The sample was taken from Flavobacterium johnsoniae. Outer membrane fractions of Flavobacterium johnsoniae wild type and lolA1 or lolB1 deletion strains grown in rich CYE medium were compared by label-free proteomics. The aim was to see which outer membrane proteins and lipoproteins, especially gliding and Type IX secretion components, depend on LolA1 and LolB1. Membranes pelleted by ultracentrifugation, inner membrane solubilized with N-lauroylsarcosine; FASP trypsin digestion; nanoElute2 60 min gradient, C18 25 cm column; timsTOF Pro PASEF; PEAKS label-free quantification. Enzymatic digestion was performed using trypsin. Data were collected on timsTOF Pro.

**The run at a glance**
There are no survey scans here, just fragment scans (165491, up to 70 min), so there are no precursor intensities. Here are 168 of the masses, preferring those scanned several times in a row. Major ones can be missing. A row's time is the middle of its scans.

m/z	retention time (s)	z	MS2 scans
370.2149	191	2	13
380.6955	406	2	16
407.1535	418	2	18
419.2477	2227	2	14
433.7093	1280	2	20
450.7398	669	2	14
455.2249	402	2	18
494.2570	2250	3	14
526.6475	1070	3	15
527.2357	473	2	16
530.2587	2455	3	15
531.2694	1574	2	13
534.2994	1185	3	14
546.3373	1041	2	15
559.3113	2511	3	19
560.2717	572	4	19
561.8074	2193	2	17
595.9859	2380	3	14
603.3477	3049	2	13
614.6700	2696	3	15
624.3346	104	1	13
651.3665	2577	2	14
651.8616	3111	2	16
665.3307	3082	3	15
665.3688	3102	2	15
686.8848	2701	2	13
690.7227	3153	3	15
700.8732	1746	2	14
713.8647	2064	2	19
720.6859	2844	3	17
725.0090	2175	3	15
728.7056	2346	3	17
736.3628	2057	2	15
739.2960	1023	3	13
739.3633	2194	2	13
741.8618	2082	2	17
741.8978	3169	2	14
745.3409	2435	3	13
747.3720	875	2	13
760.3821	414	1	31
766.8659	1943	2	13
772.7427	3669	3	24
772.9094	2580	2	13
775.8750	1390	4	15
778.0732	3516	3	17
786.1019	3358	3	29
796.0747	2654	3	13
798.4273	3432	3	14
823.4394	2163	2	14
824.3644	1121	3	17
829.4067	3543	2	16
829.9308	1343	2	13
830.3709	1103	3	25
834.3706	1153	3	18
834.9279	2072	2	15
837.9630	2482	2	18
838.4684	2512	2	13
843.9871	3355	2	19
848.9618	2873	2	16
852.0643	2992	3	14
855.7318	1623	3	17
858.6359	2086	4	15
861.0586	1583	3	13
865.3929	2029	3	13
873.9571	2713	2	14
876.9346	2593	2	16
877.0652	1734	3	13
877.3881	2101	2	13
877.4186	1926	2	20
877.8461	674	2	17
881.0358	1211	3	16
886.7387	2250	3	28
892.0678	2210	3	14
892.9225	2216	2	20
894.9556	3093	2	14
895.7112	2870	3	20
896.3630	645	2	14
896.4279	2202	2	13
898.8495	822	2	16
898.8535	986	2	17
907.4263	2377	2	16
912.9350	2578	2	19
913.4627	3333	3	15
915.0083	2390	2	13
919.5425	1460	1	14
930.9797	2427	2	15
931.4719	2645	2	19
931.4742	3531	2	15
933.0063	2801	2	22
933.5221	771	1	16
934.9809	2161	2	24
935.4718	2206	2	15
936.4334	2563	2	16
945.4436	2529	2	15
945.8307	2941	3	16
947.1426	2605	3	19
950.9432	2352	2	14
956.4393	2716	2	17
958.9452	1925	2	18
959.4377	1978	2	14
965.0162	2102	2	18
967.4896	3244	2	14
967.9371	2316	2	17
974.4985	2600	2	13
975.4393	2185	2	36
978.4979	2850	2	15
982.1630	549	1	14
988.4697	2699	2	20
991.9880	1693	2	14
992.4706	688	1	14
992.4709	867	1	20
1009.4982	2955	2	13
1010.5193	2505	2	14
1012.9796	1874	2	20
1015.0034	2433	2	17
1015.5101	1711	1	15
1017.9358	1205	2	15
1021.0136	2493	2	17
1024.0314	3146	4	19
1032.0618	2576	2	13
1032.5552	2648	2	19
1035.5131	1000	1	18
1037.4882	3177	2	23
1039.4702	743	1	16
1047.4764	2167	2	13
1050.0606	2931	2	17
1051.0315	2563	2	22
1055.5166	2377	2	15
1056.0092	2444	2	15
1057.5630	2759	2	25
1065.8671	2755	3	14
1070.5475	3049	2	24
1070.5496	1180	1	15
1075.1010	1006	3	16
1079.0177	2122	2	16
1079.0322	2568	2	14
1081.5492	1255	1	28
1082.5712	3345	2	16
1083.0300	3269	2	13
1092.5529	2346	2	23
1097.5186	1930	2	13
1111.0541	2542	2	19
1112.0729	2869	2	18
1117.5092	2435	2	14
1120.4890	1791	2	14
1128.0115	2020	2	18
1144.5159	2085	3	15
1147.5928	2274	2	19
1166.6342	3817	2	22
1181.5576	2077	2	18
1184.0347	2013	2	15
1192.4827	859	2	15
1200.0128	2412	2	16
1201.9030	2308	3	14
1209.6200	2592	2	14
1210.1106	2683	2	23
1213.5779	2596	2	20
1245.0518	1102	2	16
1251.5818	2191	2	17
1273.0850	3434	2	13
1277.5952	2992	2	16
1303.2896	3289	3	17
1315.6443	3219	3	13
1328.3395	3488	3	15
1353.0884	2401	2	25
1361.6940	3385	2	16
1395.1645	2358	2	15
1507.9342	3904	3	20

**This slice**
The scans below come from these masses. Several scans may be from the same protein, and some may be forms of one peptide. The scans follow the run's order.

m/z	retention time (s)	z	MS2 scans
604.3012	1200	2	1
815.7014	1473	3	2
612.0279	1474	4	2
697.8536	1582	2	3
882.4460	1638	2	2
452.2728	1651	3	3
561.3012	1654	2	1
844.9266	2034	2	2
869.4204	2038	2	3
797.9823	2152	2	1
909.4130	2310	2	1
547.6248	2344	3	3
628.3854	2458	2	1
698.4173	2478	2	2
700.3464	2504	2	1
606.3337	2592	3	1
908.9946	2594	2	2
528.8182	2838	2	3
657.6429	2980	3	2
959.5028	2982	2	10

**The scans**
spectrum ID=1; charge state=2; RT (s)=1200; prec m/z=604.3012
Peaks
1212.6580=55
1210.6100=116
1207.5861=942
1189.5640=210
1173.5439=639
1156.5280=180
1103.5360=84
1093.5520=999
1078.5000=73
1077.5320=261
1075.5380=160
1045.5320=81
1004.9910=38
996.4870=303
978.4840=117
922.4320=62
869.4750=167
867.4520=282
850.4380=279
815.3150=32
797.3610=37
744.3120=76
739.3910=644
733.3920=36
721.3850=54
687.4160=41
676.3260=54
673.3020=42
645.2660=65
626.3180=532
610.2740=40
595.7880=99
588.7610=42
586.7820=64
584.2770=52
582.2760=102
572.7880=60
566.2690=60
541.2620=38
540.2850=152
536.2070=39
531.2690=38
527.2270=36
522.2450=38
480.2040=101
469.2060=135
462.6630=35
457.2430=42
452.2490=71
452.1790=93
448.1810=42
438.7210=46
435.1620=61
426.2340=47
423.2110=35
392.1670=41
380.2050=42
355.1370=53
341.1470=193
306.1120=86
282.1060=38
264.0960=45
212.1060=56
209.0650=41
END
Annotation: y4 = 452.2490 | y6 = 626.3180 | y7 = 739.3910 | y8 = 867.4520 | y9 = 996.4870 | y10 = 1093.5520 | b2 = 212.1060 | b3 = 341.1470 | b4 = 469.2060 | y7-H2O = 721.3850 | y8-NH3 = 850.4380 | y9-H2O = 978.4840 | y10-H2O = 1075.5380 | b4-NH3 = 452.1790 | precursor-NH3^2 = 595.7880
Ranking:
1) NPEQLSSYAAK	secure, 99%
Source protein: Small conductance mechanosensitive channel (SAMN05444388_101239, A0A1M5G3S5)

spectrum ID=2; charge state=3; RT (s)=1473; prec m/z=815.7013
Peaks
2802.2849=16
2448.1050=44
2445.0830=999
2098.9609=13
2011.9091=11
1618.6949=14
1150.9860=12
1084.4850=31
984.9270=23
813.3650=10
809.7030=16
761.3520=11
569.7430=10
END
Annotation: b19^2 = 1084.4850 | precursor-H2O^3 = 809.7030 | precursor = 2445.0830
Ranking:
1) YGEKDEVC(cam)NAIGAHHDEIEMK	uncertain, 60%
2) something unlisted	uncertain, 40%
Source protein: Ribonuclease Y (rny, A5FNQ7), if the peptide is right

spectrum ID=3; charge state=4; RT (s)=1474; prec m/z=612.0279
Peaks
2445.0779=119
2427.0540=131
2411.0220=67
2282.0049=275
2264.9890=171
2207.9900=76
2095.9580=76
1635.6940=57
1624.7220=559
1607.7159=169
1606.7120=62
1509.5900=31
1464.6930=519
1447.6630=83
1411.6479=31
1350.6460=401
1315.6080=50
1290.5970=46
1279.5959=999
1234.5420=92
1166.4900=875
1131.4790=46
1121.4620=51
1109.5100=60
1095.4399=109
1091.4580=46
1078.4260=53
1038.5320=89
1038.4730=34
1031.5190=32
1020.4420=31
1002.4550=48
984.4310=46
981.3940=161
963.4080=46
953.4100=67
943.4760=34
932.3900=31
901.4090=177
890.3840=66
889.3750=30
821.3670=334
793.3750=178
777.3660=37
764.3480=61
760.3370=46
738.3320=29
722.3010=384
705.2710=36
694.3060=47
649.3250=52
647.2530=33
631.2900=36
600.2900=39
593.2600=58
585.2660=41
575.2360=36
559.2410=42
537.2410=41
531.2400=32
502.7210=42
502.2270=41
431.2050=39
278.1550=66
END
Annotation: y2 = 278.1550 | y5 = 649.3250 | y6 = 764.3480 | y7 = 901.4090 | y8 = 1038.4730 | y9 = 1109.5100 | y11 = 1279.5959 | y12 = 1350.6460 | y13 = 1464.6930 | y14 = 1624.7220 | y17^2 = 984.4310 | y18 = 2095.9580 | y20 = 2282.0049 | b5 = 593.2600 | b6 = 722.3010 | b7 = 821.3670 | b8 = 981.3940 | b9 = 1095.4399 | b10 = 1166.4900 | b17^2 = 963.4080 | y8-H2O = 1020.4420 | y13-NH3 = 1447.6630 | y14-H2O = 1606.7120 | y14-NH3 = 1607.7159 | y19-NH3 = 2207.9900 | y20-NH3 = 2264.9890 | b5-H2O = 575.2360 | b6-NH3 = 705.2710 | b9-NH3 = 1078.4260 | b11-H2O^2 = 631.2900 | b16-NH3^2 = 890.3840 | a6 = 694.3060 | a7 = 793.3750 | a8 = 953.4100 | precursor = 2445.0779
Ranking:
1) YGEKDEVC(cam)NAIGAHHDEIEMK	secure, 99%
Source protein: Ribonuclease Y (rny, A5FNQ7)

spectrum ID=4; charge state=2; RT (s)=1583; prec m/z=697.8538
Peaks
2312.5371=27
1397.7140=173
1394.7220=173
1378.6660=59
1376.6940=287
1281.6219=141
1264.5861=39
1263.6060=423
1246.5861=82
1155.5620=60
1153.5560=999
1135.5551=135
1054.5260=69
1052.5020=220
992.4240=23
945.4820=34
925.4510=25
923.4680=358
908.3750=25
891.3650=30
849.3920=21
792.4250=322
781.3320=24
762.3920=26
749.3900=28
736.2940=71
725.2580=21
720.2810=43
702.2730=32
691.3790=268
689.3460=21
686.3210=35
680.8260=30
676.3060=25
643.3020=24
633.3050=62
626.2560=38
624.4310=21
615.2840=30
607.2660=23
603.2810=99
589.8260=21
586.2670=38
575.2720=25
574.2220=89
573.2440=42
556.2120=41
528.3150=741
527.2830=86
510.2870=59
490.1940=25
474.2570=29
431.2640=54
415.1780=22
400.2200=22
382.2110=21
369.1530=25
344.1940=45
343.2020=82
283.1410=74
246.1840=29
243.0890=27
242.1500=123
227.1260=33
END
Annotation: y2 = 246.1840 | y4 = 431.2640 | y5 = 528.3150 | y6 = 691.3790 | y7 = 792.4250 | y8 = 923.4680 | y9 = 1052.5020 | y10 = 1153.5560 | y11 = 1281.6219 | b2 = 242.1500 | b3 = 343.2020 | b5 = 603.2810 | y10-H2O = 1135.5551 | y11-H2O = 1263.6060 | y11-NH3 = 1264.5861 | b6-H2O = 686.3210 | b7-H2O = 849.3920 | precursor-NH3^2 = 689.3460 | internal PGQ = 283.1410 | internal PGQV = 382.2110 | internal QTEM = 490.1940
Ranking:
1) IQTEMTYPGQVK	secure, 99%
Source protein: Ribonuclease Y (rny, A5FNQ7)

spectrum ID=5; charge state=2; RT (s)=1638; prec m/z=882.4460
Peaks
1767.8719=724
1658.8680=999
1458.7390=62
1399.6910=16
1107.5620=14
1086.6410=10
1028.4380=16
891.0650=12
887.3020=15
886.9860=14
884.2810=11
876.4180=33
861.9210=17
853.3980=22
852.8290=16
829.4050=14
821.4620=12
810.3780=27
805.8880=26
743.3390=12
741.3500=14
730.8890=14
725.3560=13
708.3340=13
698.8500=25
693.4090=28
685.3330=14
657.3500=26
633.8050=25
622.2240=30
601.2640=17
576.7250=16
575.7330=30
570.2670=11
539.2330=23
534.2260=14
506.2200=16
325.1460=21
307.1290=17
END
Annotation: none
Ranking: not identified

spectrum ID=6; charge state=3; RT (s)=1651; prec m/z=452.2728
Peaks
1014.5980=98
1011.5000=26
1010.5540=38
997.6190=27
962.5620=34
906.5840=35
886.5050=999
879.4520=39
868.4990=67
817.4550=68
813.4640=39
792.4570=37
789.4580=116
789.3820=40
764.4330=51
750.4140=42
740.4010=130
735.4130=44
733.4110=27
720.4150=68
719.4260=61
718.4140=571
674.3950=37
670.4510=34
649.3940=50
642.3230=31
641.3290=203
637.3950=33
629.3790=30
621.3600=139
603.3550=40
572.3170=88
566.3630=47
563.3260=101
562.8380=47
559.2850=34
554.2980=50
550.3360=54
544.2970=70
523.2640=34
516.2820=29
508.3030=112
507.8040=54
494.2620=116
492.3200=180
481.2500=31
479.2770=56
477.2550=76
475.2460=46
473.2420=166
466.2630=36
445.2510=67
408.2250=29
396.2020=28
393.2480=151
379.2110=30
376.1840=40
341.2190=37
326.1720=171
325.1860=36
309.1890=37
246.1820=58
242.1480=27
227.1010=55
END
Annotation: y2 = 246.1820 | y3 = 393.2480 | y4 = 492.3200 | y5 = 621.3600 | y6 = 718.4140 | y7 = 789.4580 | y8 = 886.5050 | y9 = 1014.5980 | y9^2 = 507.8040 | b3 = 341.2190 | b5 = 566.3630 | b6 = 637.3950 | b9 = 962.5620 | y5-H2O = 603.3550 | y8-H2O = 868.4990 | y10-NH3^2 = 563.3260 | internal PE = 227.1010 | internal LQ = 242.1480 | internal PEV = 326.1720 | internal EVF = 376.1840 | internal PEVF = 473.2420 | internal PAPEV = 494.2620 | internal PAPEVF = 641.3290
Ranking:
1) VLQKPAPEVFVK	secure, 99%
Source protein: Small conductance mechanosensitive channel (SAMN05444388_101239, A0A1M5G3S5)

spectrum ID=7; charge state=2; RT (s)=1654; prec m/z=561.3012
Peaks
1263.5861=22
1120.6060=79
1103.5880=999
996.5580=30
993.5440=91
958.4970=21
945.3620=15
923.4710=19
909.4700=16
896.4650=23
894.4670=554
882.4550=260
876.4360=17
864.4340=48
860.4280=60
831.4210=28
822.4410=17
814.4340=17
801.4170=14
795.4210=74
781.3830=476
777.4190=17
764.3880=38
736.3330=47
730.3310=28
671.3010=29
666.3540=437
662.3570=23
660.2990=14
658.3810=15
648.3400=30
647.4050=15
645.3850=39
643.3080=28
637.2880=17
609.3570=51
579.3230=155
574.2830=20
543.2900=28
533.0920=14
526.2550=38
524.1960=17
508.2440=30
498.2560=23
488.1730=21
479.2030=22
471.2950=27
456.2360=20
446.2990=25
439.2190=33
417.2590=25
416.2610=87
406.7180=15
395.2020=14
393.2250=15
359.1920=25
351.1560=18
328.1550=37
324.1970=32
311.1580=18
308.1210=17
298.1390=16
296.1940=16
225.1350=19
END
Annotation: y3 = 416.2610 | y4 = 579.3230 | y5 = 666.3540 | y6 = 781.3830 | y7 = 894.4670 | y8 = 993.5440 | y5-H2O = 648.3400 | b4-NH3 = 439.2190 | b5-NH3 = 526.2550 | b7-H2O = 801.4170
Ranking:
1) QVLDSYIQR	secure, 99%
Source protein: Ribonuclease Y (rny, A5FNQ7)

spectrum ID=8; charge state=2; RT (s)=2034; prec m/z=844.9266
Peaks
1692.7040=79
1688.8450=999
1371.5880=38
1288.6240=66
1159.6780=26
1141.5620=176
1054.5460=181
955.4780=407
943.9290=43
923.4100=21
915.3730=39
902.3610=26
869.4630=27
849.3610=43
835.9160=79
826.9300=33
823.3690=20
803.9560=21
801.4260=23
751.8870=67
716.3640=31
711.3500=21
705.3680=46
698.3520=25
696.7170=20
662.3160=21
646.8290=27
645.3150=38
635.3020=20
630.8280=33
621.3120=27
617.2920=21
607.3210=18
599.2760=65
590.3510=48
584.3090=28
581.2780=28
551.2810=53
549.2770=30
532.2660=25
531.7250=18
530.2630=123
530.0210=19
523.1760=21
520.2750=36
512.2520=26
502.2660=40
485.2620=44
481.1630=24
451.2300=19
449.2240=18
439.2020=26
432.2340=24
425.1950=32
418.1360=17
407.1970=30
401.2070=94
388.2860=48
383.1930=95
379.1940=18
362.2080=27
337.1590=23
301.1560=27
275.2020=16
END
Annotation: y3 = 388.2860 | y5 = 590.3510 | y6 = 705.3680 | y8 = 955.4780 | y9 = 1054.5460 | y10 = 1141.5620 | y11 = 1288.6240 | y13^2 = 751.8870 | b4 = 401.2070 | b6 = 635.3020 | b4-H2O = 383.1930 | b5-H2O = 530.2630 | b6-H2O = 617.2920 | b7-H2O = 716.3640 | precursor-H2O^2 = 835.9160 | internal LTF = 362.2080
Ranking:
1) ADLTFSVSYDSDIKK	secure, 99%
Source protein: Small conductance mechanosensitive channel (SAMN05444388_101239, A0A1M5G3S5)

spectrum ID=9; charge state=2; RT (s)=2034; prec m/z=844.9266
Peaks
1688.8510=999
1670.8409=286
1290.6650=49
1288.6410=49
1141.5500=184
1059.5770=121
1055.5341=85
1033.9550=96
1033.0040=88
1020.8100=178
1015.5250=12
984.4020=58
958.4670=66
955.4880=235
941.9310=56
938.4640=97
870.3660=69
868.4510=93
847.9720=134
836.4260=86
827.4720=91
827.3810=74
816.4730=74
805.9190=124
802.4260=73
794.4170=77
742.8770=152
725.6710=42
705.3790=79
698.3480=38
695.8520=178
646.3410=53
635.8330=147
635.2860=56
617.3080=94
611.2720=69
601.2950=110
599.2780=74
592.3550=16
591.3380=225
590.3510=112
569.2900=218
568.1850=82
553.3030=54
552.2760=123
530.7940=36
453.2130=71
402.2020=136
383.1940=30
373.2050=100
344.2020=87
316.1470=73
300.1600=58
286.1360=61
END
The same precursor as scan 8 and at about the same time. The peaks in common include scan 8's y5, y6, y8 and y11.
Annotation: y5 = 590.3510 | y6 = 705.3790 | y7 = 868.4510 | y8 = 955.4880 | y11 = 1288.6410 | b3 = 300.1600 | y8-NH3 = 938.4640 | y11-H2O^2 = 635.8330 | y13-H2O^2 = 742.8770 | b4-H2O = 383.1940 | b6-H2O = 617.3080 | precursor-NH3^2 = 836.4260 | precursor = 1688.8510
Ranking:
1) ADLTFSVSYDSDIKK	probable, 90%
Source protein: Small conductance mechanosensitive channel (SAMN05444388_101239, A0A1M5G3S5)

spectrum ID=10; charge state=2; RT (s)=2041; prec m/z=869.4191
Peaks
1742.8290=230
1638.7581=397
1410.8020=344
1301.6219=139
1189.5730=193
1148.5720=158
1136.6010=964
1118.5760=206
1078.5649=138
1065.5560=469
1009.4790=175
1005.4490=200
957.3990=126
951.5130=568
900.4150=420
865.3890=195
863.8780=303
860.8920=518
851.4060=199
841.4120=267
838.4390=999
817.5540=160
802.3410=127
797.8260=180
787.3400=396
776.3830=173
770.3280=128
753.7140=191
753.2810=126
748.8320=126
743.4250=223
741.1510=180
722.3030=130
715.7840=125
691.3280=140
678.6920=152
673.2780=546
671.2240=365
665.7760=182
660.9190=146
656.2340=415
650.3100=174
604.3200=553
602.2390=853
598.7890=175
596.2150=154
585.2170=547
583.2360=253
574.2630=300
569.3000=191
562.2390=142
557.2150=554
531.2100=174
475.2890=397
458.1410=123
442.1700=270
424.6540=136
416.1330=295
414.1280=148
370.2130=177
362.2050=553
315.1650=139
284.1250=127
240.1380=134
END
Annotation: y3 = 362.2050 | y4 = 475.2890 | y5 = 604.3200 | y7 = 838.4390 | y8 = 951.5130 | y9 = 1065.5560 | y10 = 1136.6010 | y14^2 = 776.3830 | y15 = 1638.7581 | b5 = 531.2100 | b6 = 602.2390 | b7 = 673.2780 | b9 = 900.4150 | y10-H2O = 1118.5760 | b3-H2O = 284.1250 | b6-NH3 = 585.2170 | precursor-NH3^2 = 860.8920 | internal NLS = 315.1650
Ranking:
1) VSDDNAANLSFEISQK	secure, 99%
Source protein: Ribonuclease Y (rny, A5FNQ7)

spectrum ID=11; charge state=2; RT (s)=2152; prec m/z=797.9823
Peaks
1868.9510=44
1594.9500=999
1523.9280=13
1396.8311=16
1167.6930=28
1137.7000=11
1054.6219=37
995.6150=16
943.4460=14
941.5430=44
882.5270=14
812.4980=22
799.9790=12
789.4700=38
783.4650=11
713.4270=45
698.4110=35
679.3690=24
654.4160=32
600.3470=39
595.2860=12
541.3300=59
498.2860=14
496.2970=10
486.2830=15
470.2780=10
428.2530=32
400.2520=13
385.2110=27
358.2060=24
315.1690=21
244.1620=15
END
Annotation: y2 = 244.1620 | y3 = 358.2060 | y5 = 600.3470 | y6 = 713.4270 | y7 = 812.4980 | y8 = 941.5430 | y9 = 1054.6219 | y10 = 1167.6930 | y12^2 = 698.4110 | y13 = 1523.9280 | b3 = 315.1690 | b4 = 428.2530 | b5 = 541.3300 | b6 = 654.4160 | b7 = 783.4650 | b8 = 882.5270 | b9 = 995.6150 | a4 = 400.2520 | precursor-NH3^2 = 789.4700 | precursor = 1594.9500
Ranking:
1) AKDILLEVLNKNPK	secure, 99%
Source protein: Small conductance mechanosensitive channel (SAMN05444388_101239, A0A1M5G3S5)

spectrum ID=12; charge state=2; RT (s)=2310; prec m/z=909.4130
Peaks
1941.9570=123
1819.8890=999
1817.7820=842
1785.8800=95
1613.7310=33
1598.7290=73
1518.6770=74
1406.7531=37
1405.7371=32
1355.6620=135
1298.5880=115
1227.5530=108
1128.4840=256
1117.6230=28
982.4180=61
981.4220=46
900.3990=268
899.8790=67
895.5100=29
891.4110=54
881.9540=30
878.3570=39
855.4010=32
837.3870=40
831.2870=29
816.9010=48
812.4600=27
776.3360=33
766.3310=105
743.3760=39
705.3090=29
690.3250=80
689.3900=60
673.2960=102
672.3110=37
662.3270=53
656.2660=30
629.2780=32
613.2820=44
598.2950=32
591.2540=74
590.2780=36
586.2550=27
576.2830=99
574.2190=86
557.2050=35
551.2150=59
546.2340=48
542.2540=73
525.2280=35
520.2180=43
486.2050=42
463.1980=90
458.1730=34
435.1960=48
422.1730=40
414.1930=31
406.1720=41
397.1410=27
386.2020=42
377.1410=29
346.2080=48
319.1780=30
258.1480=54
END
Annotation: y3 = 422.1730 | y4 = 551.2150 | y8 = 981.4220 | y9 = 1128.4840 | y10 = 1227.5530 | y11 = 1298.5880 | y13 = 1518.6770 | b4 = 463.1980 | b5 = 520.2180 | b6 = 591.2540 | b7 = 690.3250 | b8 = 837.3870 | b6-NH3 = 574.2190 | b7-H2O = 672.3110 | b7-NH3 = 673.2960 | a7 = 662.3270 | precursor-H2O^2 = 900.3990 | internal ANYG = 406.1720
Ranking:
1) NANYGAVFSETLEDC(cam)K	secure, 99%
Source protein: Small conductance mechanosensitive channel (SAMN05444388_101239, A0A1M5G3S5)

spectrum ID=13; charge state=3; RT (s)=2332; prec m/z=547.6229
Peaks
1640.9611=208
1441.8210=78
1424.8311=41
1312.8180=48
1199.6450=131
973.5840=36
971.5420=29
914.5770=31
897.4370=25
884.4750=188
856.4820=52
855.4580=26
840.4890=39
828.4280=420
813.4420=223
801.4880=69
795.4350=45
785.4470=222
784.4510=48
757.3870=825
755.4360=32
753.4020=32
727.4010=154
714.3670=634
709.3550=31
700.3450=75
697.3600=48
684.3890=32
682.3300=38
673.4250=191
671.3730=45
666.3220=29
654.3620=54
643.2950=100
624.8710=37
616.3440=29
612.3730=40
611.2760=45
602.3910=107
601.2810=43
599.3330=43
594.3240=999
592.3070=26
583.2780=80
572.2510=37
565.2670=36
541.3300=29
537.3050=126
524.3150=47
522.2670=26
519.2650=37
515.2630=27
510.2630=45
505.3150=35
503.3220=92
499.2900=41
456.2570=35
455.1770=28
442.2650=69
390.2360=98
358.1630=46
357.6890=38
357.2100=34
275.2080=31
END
Annotation: y4 = 390.2360 | y5 = 537.3050 | y6 = 594.3240 | y7 = 757.3870 | y8 = 828.4280 | y13^2 = 700.3450 | b3 = 357.2100 | b5 = 599.3330 | b6 = 714.3670 | b6^2 = 357.6890 | b7 = 813.4420 | b8 = 884.4750 | b7-H2O = 795.4350 | b9-H2O^2 = 515.2630 | a7 = 785.4470 | a8 = 856.4820 | internal DLE = 358.1630
Ranking:
1) LKDLEDVAYGFSGVK	secure, 99%
Source protein: Ribonuclease Y (rny, A5FNQ7)
Likely interfering peptide: AKELGIDLQAVLDKK/3 at m/z 547.66, with y2 = 275.2080 | b4 = 442.2650 | b5 = 499.2900 | y4 = 503.3220 | y5 = 602.3910 | b6 = 612.3730 | y6 = 673.4250 | b7 = 727.4010 | y7 = 801.4880 | b8 = 840.4890 | y13 = 1441.8210

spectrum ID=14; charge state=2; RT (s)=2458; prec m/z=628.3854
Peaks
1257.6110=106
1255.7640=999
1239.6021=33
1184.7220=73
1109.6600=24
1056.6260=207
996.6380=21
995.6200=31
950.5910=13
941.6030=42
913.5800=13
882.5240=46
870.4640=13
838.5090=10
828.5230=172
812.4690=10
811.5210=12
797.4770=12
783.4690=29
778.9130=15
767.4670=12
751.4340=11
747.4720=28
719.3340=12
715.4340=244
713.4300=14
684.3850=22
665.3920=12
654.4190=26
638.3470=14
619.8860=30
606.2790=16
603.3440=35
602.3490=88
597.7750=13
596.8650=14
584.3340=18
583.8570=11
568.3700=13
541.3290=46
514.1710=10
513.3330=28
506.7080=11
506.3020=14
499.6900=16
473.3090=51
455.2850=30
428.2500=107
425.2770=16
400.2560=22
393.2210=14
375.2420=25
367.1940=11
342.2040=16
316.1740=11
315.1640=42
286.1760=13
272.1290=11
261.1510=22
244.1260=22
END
Compared with scan 11, the neutral mass is about 339.19 Da lighter. Recurring here: that scan's b3, b4, b5, b6, b7, b8 and b9. Shifted by that mass: that scan's y5 to 261.1510 (y2 here), y7 to 473.3090 (y4 here), y8 to 602.3490 (y5 here), y9 to 715.4340 (y6 here), y13 to 1184.7220 (y10 here).
Annotation: y2 = 261.1510 | y4 = 473.3090 | y5 = 602.3490 | y6 = 715.4340 | y7 = 828.5230 | y8 = 941.6030 | y9 = 1056.6260 | y10 = 1184.7220 | b3 = 315.1640 | b4 = 428.2500 | b5 = 541.3290 | b6 = 654.4190 | b7 = 783.4690 | b8 = 882.5240 | b9 = 995.6200 | b10 = 1109.6600 | y2-NH3 = 244.1260 | y5-H2O = 584.3340 | y10-H2O^2 = 583.8570 | a4 = 400.2560 | precursor = 1255.7640 | internal DIL = 342.2040 | internal DILL = 455.2850
Ranking:
1) AKDILLEVLNK	secure, 99%
Source protein: Small conductance mechanosensitive channel (SAMN05444388_101239, A0A1M5G3S5)

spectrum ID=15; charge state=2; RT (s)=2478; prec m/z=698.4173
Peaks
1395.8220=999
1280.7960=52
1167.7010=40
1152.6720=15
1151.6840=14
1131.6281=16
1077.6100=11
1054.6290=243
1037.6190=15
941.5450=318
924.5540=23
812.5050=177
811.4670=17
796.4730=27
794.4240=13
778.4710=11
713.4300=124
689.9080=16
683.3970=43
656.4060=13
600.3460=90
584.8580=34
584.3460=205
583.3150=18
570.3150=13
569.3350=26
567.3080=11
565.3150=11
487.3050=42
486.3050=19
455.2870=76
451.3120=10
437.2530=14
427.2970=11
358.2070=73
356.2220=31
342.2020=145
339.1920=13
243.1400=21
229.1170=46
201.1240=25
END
Compared with scan 11, the neutral mass is about 199.13 Da lighter. Recurring here: scan 11's y3, y5, y6, y7, y8, y9 and y10. Shifted by that mass: that scan's b4 to 229.1170 (b2 here), b5 to 342.2020 (b3 here), b6 to 455.2870 (b4 here), b8 to 683.3970 (b6 here), b9 to 796.4730 (b7 here).
Annotation: y3 = 358.2070 | y4 = 486.3050 | y5 = 600.3460 | y6 = 713.4300 | y7 = 812.5050 | y8 = 941.5450 | y9 = 1054.6290 | y10 = 1167.7010 | y11 = 1280.7960 | b2 = 229.1170 | b3 = 342.2020 | b4 = 455.2870 | b6 = 683.3970 | b7 = 796.4730 | b10 = 1152.6720 | y5-NH3 = 583.3150 | y9-NH3 = 1037.6190 | b7-H2O = 778.4710 | a2 = 201.1240 | precursor-NH3^2 = 689.9080 | precursor = 1395.8220
Ranking:
1) DILLEVLNKNPK	secure, 99%
Source protein: Small conductance mechanosensitive channel (SAMN05444388_101239, A0A1M5G3S5)

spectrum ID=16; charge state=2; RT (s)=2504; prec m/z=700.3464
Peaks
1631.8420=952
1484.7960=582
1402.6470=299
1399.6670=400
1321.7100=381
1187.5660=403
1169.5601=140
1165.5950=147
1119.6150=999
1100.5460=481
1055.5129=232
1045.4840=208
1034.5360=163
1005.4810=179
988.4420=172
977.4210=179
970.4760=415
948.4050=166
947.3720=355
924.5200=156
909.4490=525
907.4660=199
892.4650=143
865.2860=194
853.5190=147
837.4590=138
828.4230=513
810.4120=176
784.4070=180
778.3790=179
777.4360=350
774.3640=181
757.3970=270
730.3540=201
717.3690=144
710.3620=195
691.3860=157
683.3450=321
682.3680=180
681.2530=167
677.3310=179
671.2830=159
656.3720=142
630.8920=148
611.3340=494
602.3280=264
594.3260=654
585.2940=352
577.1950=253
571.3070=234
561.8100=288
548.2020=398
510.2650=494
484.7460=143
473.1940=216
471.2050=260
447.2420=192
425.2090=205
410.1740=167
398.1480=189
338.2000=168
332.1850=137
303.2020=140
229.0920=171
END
Compared with scan 13, this peptide measures about 241.17 Da lighter. Recurring here: scan 13's y6, y7 and y8. Moved by the same mass: that scan's b6 to 473.1940 (b4 here).
Annotation: y3 = 303.2020 | y6 = 594.3260 | y7 = 757.3970 | y8 = 828.4230 | b4 = 473.1940 | y8-H2O = 810.4120
Ranking:
1) DLEDVAYGFSGVK	probable, 90%
Source protein: Ribonuclease Y (rny, A5FNQ7)

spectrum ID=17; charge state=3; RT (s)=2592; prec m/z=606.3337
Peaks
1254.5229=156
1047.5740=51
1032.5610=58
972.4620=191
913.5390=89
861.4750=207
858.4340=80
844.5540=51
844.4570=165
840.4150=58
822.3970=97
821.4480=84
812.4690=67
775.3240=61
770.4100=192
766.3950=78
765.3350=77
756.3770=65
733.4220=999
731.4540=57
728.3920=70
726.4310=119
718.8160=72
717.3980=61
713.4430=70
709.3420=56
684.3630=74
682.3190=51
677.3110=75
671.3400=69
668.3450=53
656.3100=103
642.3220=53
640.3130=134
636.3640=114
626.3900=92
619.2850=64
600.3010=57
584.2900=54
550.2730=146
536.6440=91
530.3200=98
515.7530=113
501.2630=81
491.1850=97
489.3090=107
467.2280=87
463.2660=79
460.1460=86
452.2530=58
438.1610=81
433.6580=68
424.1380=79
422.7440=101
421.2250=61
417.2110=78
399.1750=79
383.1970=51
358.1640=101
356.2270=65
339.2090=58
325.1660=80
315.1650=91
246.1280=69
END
Annotation: y4 = 489.3090 | y5 = 636.3640 | y6 = 733.4220 | y7 = 861.4750 | y9 = 1047.5740 | y14^2 = 766.3950 | b6 = 600.3010 | b8 = 770.4100 | y7-NH3 = 844.4570 | b4-H2O = 383.1970 | b9-NH3 = 840.4150 | internal SVQ = 315.1650
Ranking:
1) TALDQAGISVQPFTLQK	probable, 90%
Source protein: Small conductance mechanosensitive channel (SAMN05444388_101239, A0A1M5G3S5)

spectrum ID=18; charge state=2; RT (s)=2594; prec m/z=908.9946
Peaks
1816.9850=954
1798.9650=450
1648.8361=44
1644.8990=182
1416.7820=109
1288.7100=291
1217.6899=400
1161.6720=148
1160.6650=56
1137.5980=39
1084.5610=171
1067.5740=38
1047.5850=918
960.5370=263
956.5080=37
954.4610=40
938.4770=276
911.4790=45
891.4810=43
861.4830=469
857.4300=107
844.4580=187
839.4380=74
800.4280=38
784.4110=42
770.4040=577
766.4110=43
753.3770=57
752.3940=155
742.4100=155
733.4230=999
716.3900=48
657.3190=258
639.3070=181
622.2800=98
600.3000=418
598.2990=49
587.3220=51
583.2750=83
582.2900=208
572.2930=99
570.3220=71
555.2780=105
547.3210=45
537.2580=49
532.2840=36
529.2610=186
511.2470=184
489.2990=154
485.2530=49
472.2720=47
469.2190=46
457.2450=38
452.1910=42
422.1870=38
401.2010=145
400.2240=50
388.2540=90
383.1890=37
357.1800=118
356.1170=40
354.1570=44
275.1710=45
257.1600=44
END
The same neutral mass as scan 17, at another charge and at about the same time. Shared peaks include that scan's b6, b8, y4, y6, y7, y9 and y14^2.
Annotation: y2 = 275.1710 | y3 = 388.2540 | y4 = 489.2990 | y6 = 733.4230 | y7 = 861.4830 | y8 = 960.5370 | y9 = 1047.5850 | y10 = 1160.6650 | y11 = 1217.6899 | y12 = 1288.7100 | y13 = 1416.7820 | y14^2 = 766.4110 | y15 = 1644.8990 | b4 = 401.2010 | b5 = 529.2610 | b6 = 600.3000 | b7 = 657.3190 | b8 = 770.4040 | b9 = 857.4300 | b10 = 956.5080 | b11 = 1084.5610 | y2-H2O = 257.1600 | y4-NH3 = 472.2720 | y6-NH3 = 716.3900 | y7-NH3 = 844.4580 | b4-H2O = 383.1890 | b5-H2O = 511.2470 | b6-H2O = 582.2900 | b6-NH3 = 583.2750 | b7-H2O = 639.3070 | b8-H2O = 752.3940 | b8-NH3 = 753.3770 | b9-H2O = 839.4380 | b10-H2O = 938.4770 | a8 = 742.4100 | precursor = 1816.9850 | internal PFTLQ = 587.3220
Ranking:
1) TALDQAGISVQPFTLQK	secure, 99%
Source protein: Small conductance mechanosensitive channel (SAMN05444388_101239, A0A1M5G3S5)

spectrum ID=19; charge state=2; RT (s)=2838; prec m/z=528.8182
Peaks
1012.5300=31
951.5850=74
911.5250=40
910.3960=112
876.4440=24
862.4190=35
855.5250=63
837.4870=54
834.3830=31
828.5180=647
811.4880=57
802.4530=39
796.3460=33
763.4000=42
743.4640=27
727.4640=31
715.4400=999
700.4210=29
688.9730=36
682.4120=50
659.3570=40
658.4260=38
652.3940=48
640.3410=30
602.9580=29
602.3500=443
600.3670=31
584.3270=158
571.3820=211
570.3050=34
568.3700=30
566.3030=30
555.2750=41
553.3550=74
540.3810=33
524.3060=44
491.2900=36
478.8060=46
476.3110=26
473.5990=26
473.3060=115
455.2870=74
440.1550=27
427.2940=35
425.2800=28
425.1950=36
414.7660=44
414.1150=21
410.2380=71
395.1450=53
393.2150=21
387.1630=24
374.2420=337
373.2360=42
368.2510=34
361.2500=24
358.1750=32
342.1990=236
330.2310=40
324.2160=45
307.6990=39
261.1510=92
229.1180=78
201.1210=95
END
Relative to scan 14, this peptide measures about 199.13 Da lighter. Recurring here: that scan's y2, y4, y5, y6 and y7. Shifted by that mass: that scan's b4 to 229.1180 (b2 here), b5 to 342.1990 (b3 here), b6 to 455.2870 (b4 here), b7 to 584.3270 (b5 here).
Annotation: y2 = 261.1510 | y3 = 374.2420 | y4 = 473.3060 | y5 = 602.3500 | y6 = 715.4400 | y7 = 828.5180 | y7^2 = 414.7660 | b2 = 229.1180 | b3 = 342.1990 | b4 = 455.2870 | b5 = 584.3270 | y7-NH3 = 811.4880 | a2 = 201.1210 | a4 = 427.2940
Ranking:
1) DILLEVLNK	secure, 99%
Source protein: Small conductance mechanosensitive channel (SAMN05444388_101239, A0A1M5G3S5)

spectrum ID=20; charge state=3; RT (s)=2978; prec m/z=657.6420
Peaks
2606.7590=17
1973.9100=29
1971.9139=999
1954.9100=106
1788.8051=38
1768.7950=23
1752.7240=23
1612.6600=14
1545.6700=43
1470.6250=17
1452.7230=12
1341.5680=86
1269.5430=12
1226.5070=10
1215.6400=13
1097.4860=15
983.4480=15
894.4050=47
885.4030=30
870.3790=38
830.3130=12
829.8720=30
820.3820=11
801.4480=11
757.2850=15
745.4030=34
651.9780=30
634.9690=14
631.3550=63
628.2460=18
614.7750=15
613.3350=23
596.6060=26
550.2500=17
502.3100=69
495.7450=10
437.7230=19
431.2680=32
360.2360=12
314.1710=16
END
Annotation: y8^2 = 437.7230 | y12 = 1341.5680 | b9 = 1097.4860 | b10 = 1226.5070 | b5-NH3 = 613.3350
Ranking:
1) WKTITLSDVELNAGENK plus an iron(III) ion in place of three protons (+52.911 Da), site not determined	uncertain, 40%
2) something unlisted	uncertain, 60%
Source protein: Glycosyl hydrolase family 5 (BKM63_08805, A0A1J7BWB6), if the peptide is right

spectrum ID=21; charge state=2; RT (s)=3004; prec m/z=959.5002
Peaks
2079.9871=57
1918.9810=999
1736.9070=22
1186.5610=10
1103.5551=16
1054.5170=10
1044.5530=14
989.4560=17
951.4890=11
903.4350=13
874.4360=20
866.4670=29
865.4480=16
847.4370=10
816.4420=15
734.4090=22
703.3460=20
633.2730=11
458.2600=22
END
Annotation: y8 = 874.4360 | y16^2 = 866.4670 | b9 = 1044.5530
Ranking:
1) WKTITLSDVELNAGENK	uncertain, 45%
2) something unlisted	uncertain, 55%
Source protein: Glycosyl hydrolase family 5 (BKM63_08805, A0A1J7BWB6), if the peptide is right

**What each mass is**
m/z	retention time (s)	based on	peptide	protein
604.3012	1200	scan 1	NPEQLSSYAAK	Small conductance mechanosensitive channel (A0A1M5G3S5)
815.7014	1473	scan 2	YGEKDEVC(cam)NAIGAHHDEIEMK (uncertain)	rny, if the peptide is right
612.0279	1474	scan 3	YGEKDEVC(cam)NAIGAHHDEIEMK	rny
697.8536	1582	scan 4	IQTEMTYPGQVK	rny
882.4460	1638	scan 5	unassigned	-
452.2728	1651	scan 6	VLQKPAPEVFVK	Small conductance mechanosensitive channel (A0A1M5G3S5)
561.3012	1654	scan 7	QVLDSYIQR	rny
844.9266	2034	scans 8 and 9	ADLTFSVSYDSDIKK	Small conductance mechanosensitive channel (A0A1M5G3S5)
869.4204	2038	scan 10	VSDDNAANLSFEISQK	rny
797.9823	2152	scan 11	AKDILLEVLNKNPK	Small conductance mechanosensitive channel (A0A1M5G3S5)
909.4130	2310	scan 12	NANYGAVFSETLEDC(cam)K	Small conductance mechanosensitive channel (A0A1M5G3S5)
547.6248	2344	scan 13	LKDLEDVAYGFSGVK	rny
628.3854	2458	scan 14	AKDILLEVLNK	Small conductance mechanosensitive channel (A0A1M5G3S5)
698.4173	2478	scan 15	DILLEVLNKNPK	Small conductance mechanosensitive channel (A0A1M5G3S5)
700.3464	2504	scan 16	DLEDVAYGFSGVK	rny
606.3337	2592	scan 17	TALDQAGISVQPFTLQK	Small conductance mechanosensitive channel (A0A1M5G3S5)
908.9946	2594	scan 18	TALDQAGISVQPFTLQK	Small conductance mechanosensitive channel (A0A1M5G3S5)
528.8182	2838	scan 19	DILLEVLNK	Small conductance mechanosensitive channel (A0A1M5G3S5)
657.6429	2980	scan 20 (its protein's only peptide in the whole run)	WKTITLSDVELNAGENK and an iron(III) ion in place of three protons (+52.911 Da), position not fixed by the fragments (only a guess)	Glycosyl hydrolase family 5 (A0A1J7BWB6), if the peptide is right (rests on one peptide)
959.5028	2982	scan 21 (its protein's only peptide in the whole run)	WKTITLSDVELNAGENK (only a guess)	Glycosyl hydrolase family 5 (A0A1J7BWB6), if the peptide is right (rests on one peptide)

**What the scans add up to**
- Scans 1, 6, 8, 9, 11, 12, 14, 15, 17, 18 and 19: 9 peptides of Small conductance mechanosensitive channel (SAMN05444388_101239, A0A1M5G3S5). These scans cover residues 4-14, 181-221 and 238-270 of its 270 residues.
- Scans 3, 4, 7, 10, 13 and 16: 6 peptides of Ribonuclease Y (rny, A5FNQ7). These scans cover residues 392-412, 435-458 and 478-505 of its 519 residues. Scan 2 may belong here too.